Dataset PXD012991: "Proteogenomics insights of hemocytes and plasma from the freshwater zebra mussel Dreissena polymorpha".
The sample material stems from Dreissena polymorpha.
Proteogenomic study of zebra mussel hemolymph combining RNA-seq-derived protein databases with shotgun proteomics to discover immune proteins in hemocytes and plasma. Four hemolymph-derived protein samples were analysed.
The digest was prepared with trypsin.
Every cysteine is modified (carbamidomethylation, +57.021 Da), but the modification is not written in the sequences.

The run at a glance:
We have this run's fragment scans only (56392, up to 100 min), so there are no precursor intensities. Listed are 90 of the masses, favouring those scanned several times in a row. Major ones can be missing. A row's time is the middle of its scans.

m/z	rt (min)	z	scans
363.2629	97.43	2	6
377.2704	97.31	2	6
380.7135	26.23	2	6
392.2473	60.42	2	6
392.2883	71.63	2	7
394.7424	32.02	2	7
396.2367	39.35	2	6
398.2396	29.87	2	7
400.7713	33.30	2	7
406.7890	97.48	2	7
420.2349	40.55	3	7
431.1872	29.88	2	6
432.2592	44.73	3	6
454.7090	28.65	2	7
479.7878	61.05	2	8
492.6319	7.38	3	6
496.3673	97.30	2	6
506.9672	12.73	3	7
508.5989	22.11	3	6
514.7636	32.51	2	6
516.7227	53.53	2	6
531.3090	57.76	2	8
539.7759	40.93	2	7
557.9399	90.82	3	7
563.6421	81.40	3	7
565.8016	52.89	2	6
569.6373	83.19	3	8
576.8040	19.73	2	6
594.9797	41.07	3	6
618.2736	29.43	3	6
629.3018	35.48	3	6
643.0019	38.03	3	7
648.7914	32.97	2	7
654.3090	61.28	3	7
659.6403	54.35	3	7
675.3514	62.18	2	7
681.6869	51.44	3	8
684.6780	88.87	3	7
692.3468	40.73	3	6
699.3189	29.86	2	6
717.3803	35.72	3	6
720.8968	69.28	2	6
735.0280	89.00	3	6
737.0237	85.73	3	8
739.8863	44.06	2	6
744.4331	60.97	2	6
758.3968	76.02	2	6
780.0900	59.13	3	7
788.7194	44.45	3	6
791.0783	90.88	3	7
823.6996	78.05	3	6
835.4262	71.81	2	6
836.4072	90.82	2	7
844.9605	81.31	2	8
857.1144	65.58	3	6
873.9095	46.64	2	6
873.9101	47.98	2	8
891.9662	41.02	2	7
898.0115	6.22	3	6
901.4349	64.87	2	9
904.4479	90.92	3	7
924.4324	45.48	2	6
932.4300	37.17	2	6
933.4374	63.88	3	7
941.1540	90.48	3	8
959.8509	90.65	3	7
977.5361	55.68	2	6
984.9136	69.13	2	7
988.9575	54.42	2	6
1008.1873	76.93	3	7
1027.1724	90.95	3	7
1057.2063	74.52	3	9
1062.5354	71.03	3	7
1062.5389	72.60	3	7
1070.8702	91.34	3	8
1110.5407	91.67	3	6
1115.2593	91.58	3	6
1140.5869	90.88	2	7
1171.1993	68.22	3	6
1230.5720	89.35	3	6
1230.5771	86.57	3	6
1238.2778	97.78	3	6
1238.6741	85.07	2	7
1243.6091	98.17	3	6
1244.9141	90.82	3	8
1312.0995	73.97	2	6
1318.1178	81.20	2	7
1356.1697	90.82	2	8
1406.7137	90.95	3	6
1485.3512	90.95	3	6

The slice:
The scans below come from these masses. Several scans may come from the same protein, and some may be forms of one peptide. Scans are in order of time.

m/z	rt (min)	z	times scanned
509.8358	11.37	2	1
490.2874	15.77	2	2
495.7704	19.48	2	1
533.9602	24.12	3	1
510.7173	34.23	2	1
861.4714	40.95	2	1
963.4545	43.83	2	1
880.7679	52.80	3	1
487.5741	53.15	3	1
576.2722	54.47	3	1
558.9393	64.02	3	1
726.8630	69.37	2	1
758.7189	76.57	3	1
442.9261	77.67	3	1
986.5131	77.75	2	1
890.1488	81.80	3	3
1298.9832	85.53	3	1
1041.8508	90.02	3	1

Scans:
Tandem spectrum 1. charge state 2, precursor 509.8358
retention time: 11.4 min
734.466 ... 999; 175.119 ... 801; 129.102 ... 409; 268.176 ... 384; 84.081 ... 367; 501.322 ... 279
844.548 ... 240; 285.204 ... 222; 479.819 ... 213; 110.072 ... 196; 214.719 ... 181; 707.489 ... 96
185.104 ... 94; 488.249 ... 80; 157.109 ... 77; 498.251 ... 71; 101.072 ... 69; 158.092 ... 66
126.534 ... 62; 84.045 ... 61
Explained peaks:
175.119: y1
734.466: y6
285.204: b2
707.489: b6
844.548: b7
157.109: y1-H2O
158.092: y1-NH3
268.176: b2-NH3
501.322: p-NH3++
84.081: immonium K-NH3
110.072: immonium H
Putative IDs: {"KRPVIIHR": 0.90}

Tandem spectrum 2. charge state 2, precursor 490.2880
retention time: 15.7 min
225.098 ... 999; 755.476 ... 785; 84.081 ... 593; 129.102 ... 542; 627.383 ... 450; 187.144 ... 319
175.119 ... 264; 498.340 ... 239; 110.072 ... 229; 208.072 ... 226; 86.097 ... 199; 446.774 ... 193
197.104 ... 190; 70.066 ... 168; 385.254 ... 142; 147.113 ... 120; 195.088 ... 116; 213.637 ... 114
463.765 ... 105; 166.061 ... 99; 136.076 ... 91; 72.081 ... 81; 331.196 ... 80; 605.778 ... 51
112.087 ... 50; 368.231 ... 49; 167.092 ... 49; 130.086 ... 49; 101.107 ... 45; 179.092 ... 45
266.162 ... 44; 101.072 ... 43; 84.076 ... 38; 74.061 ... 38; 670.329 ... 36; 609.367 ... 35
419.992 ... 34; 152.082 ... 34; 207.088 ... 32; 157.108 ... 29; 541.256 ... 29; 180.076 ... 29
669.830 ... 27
Explained peaks:
175.119: y1
385.254: y3
498.340: y4
627.383: y5
755.476: y6
446.774: y7++
225.098: b2
157.108: y1-H2O
368.231: y3-NH3
609.367: y5-H2O
207.088: b2-H2O
197.104: a2
266.162: int. HK
70.066: immonium P
84.081: immonium K-NH3
86.097: immonium L/I
101.107: immonium K
110.072: immonium H
112.087: immonium R-NH3
Putative IDs: {"SHKELPLR": 0.99}

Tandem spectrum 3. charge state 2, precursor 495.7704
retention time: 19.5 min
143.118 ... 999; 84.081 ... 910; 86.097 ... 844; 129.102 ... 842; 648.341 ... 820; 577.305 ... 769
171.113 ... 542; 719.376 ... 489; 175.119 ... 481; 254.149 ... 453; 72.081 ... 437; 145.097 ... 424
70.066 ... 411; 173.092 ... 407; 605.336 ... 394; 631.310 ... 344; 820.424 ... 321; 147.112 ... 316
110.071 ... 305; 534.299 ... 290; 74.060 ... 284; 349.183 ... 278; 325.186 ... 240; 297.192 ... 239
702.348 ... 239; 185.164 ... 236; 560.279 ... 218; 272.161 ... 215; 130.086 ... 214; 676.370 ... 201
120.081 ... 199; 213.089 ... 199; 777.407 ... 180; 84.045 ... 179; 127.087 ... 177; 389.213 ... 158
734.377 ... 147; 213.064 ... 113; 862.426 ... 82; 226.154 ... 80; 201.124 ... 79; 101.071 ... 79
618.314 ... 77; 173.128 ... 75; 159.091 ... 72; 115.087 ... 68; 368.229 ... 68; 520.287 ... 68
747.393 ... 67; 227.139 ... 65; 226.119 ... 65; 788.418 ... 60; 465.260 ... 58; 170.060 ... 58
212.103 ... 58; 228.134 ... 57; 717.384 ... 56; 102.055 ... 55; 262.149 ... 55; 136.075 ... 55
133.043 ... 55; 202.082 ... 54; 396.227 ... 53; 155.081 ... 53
Explained peaks:
175.119: y1
262.149: y2
349.183: y3
520.287: y4
577.305: y5
648.341: y6
719.376: y7
820.424: y8
171.113: b2
272.161: b3
560.279: y5-NH3
631.310: y6-NH3
702.348: y7-NH3
254.149: b3-H2O
325.186: b4-H2O
396.227: b5-H2O
143.118: a2
145.097: int. TA-CO
155.081: int. TA-H2O
173.092: int. TA
74.060: immonium T
86.097: immonium L/I
Putative IDs: {"GLTAAGK(carb)SSR": 0.90}

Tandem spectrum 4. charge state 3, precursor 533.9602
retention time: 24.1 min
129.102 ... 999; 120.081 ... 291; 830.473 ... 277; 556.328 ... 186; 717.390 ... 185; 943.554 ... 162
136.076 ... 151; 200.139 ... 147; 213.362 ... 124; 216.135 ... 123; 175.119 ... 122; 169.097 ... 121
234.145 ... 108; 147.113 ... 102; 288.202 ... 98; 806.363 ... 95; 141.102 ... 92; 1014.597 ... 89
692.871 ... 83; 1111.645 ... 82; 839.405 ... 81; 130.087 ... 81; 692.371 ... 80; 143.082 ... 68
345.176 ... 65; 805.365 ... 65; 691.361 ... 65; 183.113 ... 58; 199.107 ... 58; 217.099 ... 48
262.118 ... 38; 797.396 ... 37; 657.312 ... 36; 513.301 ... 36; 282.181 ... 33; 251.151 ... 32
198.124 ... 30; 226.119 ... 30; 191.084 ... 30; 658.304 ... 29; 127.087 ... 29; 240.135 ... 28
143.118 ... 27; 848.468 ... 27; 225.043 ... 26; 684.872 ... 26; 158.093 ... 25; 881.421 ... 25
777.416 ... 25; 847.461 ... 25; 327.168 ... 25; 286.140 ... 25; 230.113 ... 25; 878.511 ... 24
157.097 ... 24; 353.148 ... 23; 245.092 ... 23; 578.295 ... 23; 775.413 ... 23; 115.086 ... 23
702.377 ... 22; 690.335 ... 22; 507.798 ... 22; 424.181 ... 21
Explained peaks:
147.113: y1
234.145: y2
717.390: y6
830.473: y7
943.554: y8
1014.597: y9
507.798: y9++
1111.645: y10
556.328: y10++
692.871: y13++
216.135: b2
345.176: b3
657.312: b7
129.102: y1-H2O
130.087: y1-NH3
198.124: b2-H2O
199.107: b2-NH3
327.168: b3-H2O
282.181: int. PAL
Putative IDs: {"SKEGSPALLTRPESK": 0.99}

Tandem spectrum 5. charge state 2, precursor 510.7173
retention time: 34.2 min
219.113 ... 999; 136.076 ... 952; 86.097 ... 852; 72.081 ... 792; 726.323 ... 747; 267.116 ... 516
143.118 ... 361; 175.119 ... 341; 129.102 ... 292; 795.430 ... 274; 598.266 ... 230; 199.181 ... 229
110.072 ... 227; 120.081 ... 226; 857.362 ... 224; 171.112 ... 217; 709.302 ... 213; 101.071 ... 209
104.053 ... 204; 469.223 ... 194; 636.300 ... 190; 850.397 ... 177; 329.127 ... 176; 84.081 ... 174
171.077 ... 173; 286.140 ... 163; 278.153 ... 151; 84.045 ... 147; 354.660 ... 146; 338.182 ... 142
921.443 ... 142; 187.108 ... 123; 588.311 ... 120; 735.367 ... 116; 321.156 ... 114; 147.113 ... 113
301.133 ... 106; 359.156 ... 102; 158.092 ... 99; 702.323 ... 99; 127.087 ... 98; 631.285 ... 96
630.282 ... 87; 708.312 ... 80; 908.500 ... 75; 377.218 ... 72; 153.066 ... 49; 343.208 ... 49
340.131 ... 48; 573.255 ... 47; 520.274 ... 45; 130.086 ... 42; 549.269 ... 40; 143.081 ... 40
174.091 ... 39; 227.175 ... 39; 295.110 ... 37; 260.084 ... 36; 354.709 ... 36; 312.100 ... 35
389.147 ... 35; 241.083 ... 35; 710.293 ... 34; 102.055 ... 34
Explained peaks:
175.119: y1
338.182: y2
469.223: y3
598.266: y4
726.323: y5
857.362: y6
295.110: b2
158.092: y1-NH3
321.156: y2-NH3
708.312: y5-H2O
709.302: y5-NH3
354.660: y5-H2O++
267.116: a2
389.147: int. MQE
84.045: immonium E-H2O
101.071: immonium Q
102.055: immonium E
104.053: immonium M
136.076: immonium Y
Putative IDs: {"YMQEMYR": 0.98}
Probable co-eluting peptide: VADVSGDVMK/2 at m/z 510.75, with y1 147.113, b2 171.112, y2 278.153, b3 286.140, y3 377.218, y5 549.269, y6 636.300, y7 735.367, y8 850.397

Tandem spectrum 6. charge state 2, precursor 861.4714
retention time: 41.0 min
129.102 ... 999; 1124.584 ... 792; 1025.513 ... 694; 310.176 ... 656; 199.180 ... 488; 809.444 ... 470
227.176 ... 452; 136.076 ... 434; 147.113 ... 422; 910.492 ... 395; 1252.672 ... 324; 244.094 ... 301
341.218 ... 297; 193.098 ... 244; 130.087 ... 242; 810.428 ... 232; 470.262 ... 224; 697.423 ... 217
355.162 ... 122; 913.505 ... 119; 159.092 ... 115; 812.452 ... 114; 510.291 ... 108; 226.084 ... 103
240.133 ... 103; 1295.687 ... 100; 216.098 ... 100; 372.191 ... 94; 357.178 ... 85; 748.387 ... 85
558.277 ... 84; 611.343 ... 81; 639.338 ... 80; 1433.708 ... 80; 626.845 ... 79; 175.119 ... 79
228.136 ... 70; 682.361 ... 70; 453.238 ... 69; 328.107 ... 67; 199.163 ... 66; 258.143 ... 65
Explained peaks:
147.113: y1
310.176: y2
510.291: y4
611.343: y5
809.444: y7
910.492: y8
1025.513: y9
1124.584: y10
1252.672: y11
626.845: y11++
748.387: y13++
227.176: b2
341.218: b3
470.262: b4
697.423: b6
812.452: b7
913.505: b8
129.102: y1-H2O
130.087: y1-NH3
682.361: y12-H2O++
453.238: b4-NH3
1295.687: b12-H2O
199.180: a2
216.098: int. NE-CO
226.084: int. NE-H2O
228.136: int. LN
240.133: int. EK-H2O
244.094: int. NE
258.143: int. EK
357.178: int. LNE
136.076: immonium Y
Putative IDs: {"ILNEKVDTPTTTVYK": 0.99}

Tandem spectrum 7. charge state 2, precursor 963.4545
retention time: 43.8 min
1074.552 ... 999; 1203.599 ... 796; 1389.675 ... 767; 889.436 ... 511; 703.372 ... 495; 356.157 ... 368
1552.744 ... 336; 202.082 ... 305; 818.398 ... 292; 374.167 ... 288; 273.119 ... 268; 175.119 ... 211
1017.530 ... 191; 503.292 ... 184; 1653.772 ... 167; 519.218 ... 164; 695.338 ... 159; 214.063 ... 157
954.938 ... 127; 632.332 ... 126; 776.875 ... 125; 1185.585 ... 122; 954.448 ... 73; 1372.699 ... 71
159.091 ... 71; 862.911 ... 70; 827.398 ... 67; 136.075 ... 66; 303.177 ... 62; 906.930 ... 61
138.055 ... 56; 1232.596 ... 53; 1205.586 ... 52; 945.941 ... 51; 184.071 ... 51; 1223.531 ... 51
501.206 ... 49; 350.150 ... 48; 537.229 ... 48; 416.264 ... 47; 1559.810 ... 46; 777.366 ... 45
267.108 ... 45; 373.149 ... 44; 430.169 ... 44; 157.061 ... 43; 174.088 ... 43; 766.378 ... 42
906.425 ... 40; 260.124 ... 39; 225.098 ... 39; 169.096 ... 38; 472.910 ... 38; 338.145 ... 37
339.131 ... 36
Explained peaks:
175.119: y1
303.177: y2
416.264: y3
503.292: y4
632.332: y5
703.372: y6
818.398: y7
889.436: y8
1017.530: y9
1074.552: y10
1203.599: y11
1389.675: y12
695.338: y12++
1552.744: y13
776.875: y13++
1653.772: y14
827.398: y14++
862.911: y15++
906.425: y16++
202.082: b2
273.119: b3
374.167: b4
537.229: b5
1223.531: b11
1185.585: y11-H2O
184.071: b2-H2O
356.157: b4-H2O
519.218: b5-H2O
174.088: a2
954.448: p-H2O++
954.938: p-NH3++
260.124: int. SAT
350.150: int. YW
373.149: int. WEG
136.075: immonium Y
159.091: immonium W
906.930: y16++ isotope
Putative IDs: {"NSATYWEGKADAESLQR": 0.99}

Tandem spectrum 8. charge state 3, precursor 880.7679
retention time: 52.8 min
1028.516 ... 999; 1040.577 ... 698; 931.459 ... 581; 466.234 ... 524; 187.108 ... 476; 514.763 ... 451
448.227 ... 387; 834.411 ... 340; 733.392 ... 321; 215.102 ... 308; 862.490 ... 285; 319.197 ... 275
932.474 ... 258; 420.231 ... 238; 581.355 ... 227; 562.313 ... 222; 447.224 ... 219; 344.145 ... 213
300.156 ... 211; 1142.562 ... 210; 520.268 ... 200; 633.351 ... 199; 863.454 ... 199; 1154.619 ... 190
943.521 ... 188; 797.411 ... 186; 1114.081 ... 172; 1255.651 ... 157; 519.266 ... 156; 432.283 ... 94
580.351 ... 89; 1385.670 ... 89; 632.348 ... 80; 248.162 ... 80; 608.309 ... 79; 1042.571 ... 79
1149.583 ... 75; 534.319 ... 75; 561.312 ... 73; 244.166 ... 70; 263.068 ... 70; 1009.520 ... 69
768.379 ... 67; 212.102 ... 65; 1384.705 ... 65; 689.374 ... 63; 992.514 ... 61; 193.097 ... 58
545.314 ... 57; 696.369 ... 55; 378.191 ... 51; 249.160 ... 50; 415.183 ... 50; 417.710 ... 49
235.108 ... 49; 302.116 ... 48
Explained peaks:
608.309: y5
834.411: y7
417.710: y7++
931.459: y8
466.234: y8++
1028.516: y9
514.763: y9++
1142.562: y10
1255.651: y11
1384.705: y12
215.102: b2
344.145: b3
415.183: b4
1385.670: b13
187.108: a2
212.102: int. NP
300.156: int. VEA
Putative IDs: {"DVEAGDQGDKLKELNPPPEFQASR": 0.90}

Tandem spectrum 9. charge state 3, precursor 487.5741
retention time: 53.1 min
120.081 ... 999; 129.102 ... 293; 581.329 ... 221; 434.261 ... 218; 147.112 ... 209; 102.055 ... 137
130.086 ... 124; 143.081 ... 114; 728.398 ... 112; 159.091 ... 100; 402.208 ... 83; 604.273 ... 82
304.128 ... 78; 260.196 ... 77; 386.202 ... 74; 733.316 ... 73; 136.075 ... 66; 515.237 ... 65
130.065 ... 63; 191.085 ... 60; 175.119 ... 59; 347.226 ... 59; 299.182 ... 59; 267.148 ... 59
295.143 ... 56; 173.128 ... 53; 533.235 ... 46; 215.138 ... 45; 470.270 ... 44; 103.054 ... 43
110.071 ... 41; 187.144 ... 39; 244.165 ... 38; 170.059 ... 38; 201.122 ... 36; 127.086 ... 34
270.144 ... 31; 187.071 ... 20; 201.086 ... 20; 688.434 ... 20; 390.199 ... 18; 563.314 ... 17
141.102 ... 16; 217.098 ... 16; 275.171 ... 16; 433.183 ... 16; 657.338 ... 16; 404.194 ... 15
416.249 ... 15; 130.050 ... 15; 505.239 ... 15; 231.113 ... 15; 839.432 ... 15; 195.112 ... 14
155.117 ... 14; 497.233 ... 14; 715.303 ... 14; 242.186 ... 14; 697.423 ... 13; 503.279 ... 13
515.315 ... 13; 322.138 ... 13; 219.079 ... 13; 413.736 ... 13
Explained peaks:
147.112: y1
260.196: y2
347.226: y3
434.261: y4
581.329: y5
728.398: y6
219.079: b2
404.194: b4
533.235: b5
604.273: b6
733.316: b7
129.102: y1-H2O
130.086: y1-NH3
242.186: y2-H2O
416.249: y4-H2O
563.314: y5-H2O
839.432: y7-H2O
715.303: b7-H2O
191.085: a2
505.239: a5
173.128: int. SI-CO
187.071: int. GE
201.086: int. EA
201.122: int. SI
267.148: int. FF-CO
295.143: int. FF
304.128: int. FSS-H2O
322.138: int. FSS
386.202: int. KGEA
102.055: immonium E
120.081: immonium F
Putative IDs: {"SMKGEAEFFSSIK": 0.99}

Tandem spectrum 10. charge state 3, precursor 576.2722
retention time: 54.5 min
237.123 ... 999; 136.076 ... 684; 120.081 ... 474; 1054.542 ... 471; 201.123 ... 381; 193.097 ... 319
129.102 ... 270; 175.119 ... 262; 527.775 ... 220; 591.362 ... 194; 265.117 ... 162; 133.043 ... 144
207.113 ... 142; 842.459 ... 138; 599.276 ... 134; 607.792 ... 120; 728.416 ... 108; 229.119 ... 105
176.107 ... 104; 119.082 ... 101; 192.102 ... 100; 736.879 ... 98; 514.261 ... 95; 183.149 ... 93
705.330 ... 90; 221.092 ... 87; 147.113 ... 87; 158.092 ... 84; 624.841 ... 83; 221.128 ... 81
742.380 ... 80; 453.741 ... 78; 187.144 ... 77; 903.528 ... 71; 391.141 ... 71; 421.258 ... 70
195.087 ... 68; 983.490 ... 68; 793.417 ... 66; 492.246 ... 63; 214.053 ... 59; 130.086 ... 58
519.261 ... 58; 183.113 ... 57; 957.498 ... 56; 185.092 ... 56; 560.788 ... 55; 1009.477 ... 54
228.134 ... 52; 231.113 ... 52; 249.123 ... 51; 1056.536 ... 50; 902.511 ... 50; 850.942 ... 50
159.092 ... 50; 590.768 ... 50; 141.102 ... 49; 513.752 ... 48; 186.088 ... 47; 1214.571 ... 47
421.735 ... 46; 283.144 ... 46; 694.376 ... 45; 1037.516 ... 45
Explained peaks:
175.119: y1
421.258: y3
591.362: y5
728.416: y6
842.459: y7
421.735: y7++
957.498: y8
1054.542: y9
527.775: y9++
1214.571: y10
607.792: y10++
265.117: b2
158.092: y1-NH3
1037.516: y9-NH3
519.261: y9-NH3++
599.276: y10-NH3++
237.123: a2
195.087: int. HG
221.128: int. FT-CO
231.113: int. FT-H2O
249.123: int. FT
120.081: immonium F
133.043: immonium C(cam)
136.076: immonium Y
Putative IDs: {"TYFTCPDNHGIFVR": 0.99}

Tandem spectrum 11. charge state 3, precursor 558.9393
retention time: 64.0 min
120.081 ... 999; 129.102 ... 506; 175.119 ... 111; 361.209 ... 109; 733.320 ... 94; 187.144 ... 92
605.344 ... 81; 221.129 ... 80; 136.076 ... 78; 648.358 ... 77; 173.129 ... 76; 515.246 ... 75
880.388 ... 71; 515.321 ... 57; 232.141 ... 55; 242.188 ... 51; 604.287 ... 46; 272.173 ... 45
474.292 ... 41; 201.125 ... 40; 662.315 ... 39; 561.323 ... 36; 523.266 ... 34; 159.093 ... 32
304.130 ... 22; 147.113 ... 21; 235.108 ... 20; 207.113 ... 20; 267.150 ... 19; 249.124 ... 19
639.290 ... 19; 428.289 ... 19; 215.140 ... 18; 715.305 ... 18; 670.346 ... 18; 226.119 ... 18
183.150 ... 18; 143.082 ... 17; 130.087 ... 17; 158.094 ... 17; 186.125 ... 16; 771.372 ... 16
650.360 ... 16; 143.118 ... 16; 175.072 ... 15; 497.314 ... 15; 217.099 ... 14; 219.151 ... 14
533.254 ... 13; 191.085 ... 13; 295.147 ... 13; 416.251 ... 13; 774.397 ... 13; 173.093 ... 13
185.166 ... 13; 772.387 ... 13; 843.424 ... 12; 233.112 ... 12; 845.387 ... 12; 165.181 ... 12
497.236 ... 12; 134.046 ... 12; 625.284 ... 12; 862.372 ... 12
Relative to scan 9, the neutral mass is about 214.10 Da heavier. Recurring here: that scan's b6 and b7. Moved by the same mass: scan 9's y1 to 361.209 (y3 here), y2 to 474.292 (y4 here), y3 to 561.323 (y5 here), y4 to 648.358 (y6 here).
Explained peaks:
134.046: y1
233.112: y2
361.209: y3
474.292: y4
561.323: y5
648.358: y6
604.287: b6
733.320: b7
880.388: b8
715.305: b7-H2O
862.372: b8-H2O
191.085: a2
173.129: int. SI-CO
175.072: int. SS
186.125: int. KG
201.125: int. SI
207.113: int. FS-CO
217.099: int. FS-H2O
235.108: int. FS
242.188: int. IK
267.150: int. FF-CO
295.147: int. FF
416.251: int. SSIK
428.289: int. SIKV
120.081: immonium F
Putative IDs: {"SMKGEAEFFSSIKVD": 0.99}

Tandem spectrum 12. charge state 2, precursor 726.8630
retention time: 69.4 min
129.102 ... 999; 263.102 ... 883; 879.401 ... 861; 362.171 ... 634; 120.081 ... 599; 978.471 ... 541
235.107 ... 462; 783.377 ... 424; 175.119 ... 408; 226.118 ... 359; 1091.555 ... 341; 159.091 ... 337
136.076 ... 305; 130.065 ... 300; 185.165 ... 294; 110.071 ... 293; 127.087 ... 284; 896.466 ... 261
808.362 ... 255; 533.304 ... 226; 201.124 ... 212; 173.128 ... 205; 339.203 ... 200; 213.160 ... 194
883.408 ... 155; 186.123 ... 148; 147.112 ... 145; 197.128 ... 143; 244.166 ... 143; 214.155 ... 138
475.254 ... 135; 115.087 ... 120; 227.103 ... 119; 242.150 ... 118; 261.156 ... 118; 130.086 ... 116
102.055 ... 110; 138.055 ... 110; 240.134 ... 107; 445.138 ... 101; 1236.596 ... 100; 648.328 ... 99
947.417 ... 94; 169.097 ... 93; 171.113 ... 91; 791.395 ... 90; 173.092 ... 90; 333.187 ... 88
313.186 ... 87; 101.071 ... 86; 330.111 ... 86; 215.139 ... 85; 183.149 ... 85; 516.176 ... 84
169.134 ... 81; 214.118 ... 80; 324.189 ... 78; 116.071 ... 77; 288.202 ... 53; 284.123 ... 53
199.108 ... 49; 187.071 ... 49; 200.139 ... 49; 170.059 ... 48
Explained peaks:
175.119: y1
333.187: y3
533.304: y5
648.328: y6
808.362: y7
879.401: y8
978.471: y9
1091.555: y10
263.102: b2
362.171: b3
475.254: b4
235.107: a2
171.113: int. VA
173.128: int. TV-CO
185.165: int. VL-CO
201.124: int. TV
213.160: int. VL
120.081: immonium F
Putative IDs: {"DFVLVACDTVSAR": 0.99}

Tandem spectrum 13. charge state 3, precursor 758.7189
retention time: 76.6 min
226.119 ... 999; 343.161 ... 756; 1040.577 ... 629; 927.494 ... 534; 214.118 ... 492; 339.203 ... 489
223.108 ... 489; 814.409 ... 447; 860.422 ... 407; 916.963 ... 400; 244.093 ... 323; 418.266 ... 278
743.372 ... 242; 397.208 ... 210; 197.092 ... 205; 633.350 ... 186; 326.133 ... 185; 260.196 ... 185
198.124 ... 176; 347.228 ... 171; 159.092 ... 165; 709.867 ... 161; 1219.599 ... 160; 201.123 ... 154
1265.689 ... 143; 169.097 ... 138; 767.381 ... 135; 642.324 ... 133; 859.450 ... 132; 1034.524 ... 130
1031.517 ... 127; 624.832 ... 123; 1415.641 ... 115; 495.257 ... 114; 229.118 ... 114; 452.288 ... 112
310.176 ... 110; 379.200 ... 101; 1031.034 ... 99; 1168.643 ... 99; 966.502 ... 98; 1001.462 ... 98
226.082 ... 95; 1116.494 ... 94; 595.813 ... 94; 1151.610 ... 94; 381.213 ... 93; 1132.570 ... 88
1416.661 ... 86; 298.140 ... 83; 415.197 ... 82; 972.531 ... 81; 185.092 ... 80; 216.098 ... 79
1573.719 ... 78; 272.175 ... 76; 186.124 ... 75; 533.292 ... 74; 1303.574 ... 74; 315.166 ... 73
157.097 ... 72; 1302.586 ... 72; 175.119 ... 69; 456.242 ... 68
Explained peaks:
260.196: y2
347.228: y3
418.266: y4
533.292: y5
1034.524: y9
595.813: y10++
709.867: y12++
767.381: y13++
860.422: y14++
916.963: y15++
966.502: y16++
214.118: b2
343.161: b3
201.123: y4-NH3++
197.092: b2-NH3
326.133: b3-NH3
186.124: a2
315.166: a3
415.197: int. LWD
456.242: int. NEVL
159.092: immonium W
Putative IDs: {"VNEVLWDLDRPFEQDASLK": 0.99}
Probable co-eluting peptide: SYPQLLATFNAYK/2 at m/z 758.40, with y2 310.176, y3 381.213, y4 495.257, y5 642.324, y6 743.372, y7 814.409, y8 927.494, y9 1040.577, y10 1168.643, y11 1265.689

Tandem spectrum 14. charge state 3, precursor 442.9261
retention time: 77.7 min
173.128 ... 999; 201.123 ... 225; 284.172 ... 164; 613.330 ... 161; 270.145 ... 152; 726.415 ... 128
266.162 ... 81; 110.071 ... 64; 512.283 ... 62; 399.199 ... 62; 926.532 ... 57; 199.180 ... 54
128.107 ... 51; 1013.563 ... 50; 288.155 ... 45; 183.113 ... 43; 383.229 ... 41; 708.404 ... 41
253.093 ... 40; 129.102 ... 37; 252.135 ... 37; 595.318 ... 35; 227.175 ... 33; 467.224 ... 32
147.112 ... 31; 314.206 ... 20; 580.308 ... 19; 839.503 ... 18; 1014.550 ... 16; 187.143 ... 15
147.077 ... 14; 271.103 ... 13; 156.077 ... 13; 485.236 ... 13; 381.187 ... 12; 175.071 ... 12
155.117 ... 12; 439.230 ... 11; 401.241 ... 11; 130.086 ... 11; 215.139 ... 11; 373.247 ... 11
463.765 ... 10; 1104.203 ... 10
Explained peaks:
147.112: y1
284.172: y2
399.199: y3
512.283: y4
613.330: y5
726.415: y6
839.503: y7
926.532: y8
463.765: y8++
1013.563: y9
201.123: b2
314.206: b3
401.241: b4
129.102: y1-H2O
130.086: y1-NH3
266.162: y2-H2O
381.187: y3-H2O
595.318: y5-H2O
708.404: y6-H2O
183.113: b2-H2O
383.229: b4-H2O
173.128: a2
373.247: a4
147.077: int. SS-CO
175.071: int. SS
187.143: int. LT-CO
199.180: int. LL-CO
215.139: int. LT
227.175: int. LL
253.093: int. DH
270.145: int. LSS-H2O
288.155: int. LSS
467.224: int. TLDH
110.071: immonium H
Putative IDs: {"SLLSSLLTLDHK": 0.99}

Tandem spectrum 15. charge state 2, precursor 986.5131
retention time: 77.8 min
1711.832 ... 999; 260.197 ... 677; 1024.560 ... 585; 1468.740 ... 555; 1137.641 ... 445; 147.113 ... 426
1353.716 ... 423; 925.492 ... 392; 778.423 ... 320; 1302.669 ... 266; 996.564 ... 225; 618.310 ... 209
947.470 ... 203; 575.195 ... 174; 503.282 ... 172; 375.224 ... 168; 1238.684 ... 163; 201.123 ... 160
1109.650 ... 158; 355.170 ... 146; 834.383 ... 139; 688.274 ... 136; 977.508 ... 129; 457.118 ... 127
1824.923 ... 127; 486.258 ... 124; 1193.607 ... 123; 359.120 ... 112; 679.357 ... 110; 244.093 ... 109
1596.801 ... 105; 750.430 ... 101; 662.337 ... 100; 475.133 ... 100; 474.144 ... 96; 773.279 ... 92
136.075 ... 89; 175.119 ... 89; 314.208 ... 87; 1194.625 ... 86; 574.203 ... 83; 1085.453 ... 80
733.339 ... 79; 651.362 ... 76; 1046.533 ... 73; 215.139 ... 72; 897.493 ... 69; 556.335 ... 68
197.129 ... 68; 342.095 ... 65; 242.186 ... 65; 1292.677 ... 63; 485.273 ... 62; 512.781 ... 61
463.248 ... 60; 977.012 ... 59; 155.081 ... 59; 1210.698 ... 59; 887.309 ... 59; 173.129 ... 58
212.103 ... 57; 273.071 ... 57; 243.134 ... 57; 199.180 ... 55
Explained peaks: nothing assigned
Putative IDs: no confident match

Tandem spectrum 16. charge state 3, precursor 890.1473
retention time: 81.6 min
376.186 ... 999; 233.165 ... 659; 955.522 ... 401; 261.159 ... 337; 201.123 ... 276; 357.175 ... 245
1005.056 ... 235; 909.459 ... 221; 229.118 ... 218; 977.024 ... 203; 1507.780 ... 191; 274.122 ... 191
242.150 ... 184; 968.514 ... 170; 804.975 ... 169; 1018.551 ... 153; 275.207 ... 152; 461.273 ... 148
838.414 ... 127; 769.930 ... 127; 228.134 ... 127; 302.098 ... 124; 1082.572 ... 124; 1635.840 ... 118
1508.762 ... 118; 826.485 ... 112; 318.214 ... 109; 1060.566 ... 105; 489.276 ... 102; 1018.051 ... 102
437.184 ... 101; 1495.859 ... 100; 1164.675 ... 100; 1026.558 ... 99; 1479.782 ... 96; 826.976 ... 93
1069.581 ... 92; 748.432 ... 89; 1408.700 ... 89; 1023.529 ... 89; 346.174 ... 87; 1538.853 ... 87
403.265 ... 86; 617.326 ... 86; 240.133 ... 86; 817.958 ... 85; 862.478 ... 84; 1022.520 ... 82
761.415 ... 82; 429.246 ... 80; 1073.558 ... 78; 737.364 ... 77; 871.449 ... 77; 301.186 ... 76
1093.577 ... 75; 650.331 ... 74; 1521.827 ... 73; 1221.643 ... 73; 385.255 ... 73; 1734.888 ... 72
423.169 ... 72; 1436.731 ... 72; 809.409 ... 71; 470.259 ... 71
Explained peaks: nothing assigned
Putative IDs: no peptide assigned

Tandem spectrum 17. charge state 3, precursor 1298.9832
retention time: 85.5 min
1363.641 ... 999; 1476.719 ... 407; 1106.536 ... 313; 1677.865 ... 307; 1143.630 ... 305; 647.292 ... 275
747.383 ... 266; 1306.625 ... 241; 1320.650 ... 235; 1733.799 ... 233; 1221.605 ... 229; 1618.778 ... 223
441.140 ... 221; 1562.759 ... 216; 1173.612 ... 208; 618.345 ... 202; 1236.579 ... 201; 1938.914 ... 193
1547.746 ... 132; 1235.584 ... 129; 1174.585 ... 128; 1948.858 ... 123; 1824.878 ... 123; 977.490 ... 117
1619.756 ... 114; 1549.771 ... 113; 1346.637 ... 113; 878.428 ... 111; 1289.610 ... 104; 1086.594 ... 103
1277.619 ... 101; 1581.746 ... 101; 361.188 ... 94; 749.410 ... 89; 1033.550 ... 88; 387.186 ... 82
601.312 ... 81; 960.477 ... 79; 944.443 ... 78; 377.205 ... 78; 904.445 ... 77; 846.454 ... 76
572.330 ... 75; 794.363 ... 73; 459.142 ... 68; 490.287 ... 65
Explained peaks:
377.205: y3
490.287: y4
618.345: y5
747.383: y6
846.454: y7
977.490: y8
1106.536: y9
1235.584: y10
1306.625: y11
1363.641: y12
1476.719: y13
1547.746: y14
1618.778: y15
1733.799: y16
387.186: b4
1320.650: b12
1562.759: b14
601.312: y5-NH3
960.477: y8-NH3
1289.610: y11-NH3
1346.637: y12-NH3
1221.605: y22-H2O++
1236.579: y10 isotope
Putative IDs: {"LSGEVAQLQEQHIELQEQVDAALGAEEMVEQLTEK isolated at M+2": 0.95}

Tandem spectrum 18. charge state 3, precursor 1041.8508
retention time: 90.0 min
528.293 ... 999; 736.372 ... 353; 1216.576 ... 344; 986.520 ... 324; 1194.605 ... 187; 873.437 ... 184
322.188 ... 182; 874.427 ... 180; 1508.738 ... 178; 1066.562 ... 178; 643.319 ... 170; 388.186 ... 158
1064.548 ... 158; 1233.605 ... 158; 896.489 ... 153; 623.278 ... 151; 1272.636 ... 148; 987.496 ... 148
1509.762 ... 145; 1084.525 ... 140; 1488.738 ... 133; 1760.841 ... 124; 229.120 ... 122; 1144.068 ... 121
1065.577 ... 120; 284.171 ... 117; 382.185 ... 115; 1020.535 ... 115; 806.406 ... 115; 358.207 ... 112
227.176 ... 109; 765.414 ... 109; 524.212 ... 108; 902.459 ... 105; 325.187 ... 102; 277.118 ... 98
Explained peaks:
284.171: y2
528.293: y4
643.319: y5
873.437: y7
986.520: y8
1508.738: y12
1144.068: y19++
736.372: b6
1760.841: b15
382.185: int. PFH
524.212: int. SSYW
Putative IDs: {"VLSSYWVAEDATYKFFEVIMVDPFHK isolated at M+2": 0.90}

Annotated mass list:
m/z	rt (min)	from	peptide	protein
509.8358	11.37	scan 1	KRPVIIHR	threonine--tRNA ligase (A0A9D4DAY6)
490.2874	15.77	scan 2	SHKELPLR	threonine--tRNA ligase (A0A9D4DAY6)
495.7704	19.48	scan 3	GLTAAGK(carb)SSR	Ribosomal protein L15 (A0A9D4S0M6)
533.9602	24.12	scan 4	SKEGSPALLTRPESK	Dynactin subunit 1 (A0A9D4LD31)
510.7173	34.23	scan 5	YMQEMYR	Ribosomal protein L15 (A0A9D4S0M6)
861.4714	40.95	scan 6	ILNEKVDTPTTTVYK	threonine--tRNA ligase (A0A9D4DAY6)
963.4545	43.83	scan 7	NSATYWEGKADAESLQR	threonine--tRNA ligase (A0A9D4DAY6)
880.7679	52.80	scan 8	DVEAGDQGDKLKELNPPPEFQASR	threonine--tRNA ligase (A0A9D4DAY6)
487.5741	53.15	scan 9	SMKGEAEFFSSIK	Uncharacterized protein (A0A9D4IPF3)
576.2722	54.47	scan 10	TYFTCPDNHGIFVR	Dynactin subunit 1 (A0A9D4LD31)
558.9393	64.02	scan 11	SMKGEAEFFSSIKVD	Uncharacterized protein (A0A9D4IPF3)
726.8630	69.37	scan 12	DFVLVACDTVSAR	Proteasome subunit beta (A0A9D4NQJ9)
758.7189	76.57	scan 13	VNEVLWDLDRPFEQDASLK	threonine--tRNA ligase (A0A9D4DAY6)
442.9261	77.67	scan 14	SLLSSLLTLDHK	Uncharacterized protein (A0A9D4I588)
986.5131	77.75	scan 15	unassigned	-
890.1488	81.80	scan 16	unassigned	-
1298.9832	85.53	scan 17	LSGEVAQLQEQHIELQEQVDAALGAEEMVEQLTEK isolated at M+2	Dynactin subunit 1 (A0A9D4LD31)
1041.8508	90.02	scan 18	VLSSYWVAEDATYKFFEVIMVDPFHK isolated at M+2	Ribosomal protein L15 (A0A9D4S0M6)

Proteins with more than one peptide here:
- Scans 1, 2, 6, 7, 8 and 13: 6 peptides of threonine--tRNA ligase (DPMN_048285, A0A9D4DAY6). These scans cover residues 12-35, 97-115, 213-227, 254-270, 400-407 and 559-566 of its 703 residues.
- Scans 3, 5 and 18: 3 peptides of Ribosomal protein L15 (DPMN_010003, A0A9D4S0M6). These scans cover residues 6-12, 115-140 and 163-172 of its 204 residues.
- Scans 4, 10 and 17: 3 peptides of Dynactin subunit 1 (DPMN_098470, A0A9D4LD31). These scans cover residues 47-60, 173-187 and 456-490 of its 852 residues.
- Scans 9 and 11: 2 peptides of Uncharacterized protein (DPMN_158039, A0A9D4IPF3). These scans cover residues 110-124 of its 124 residues.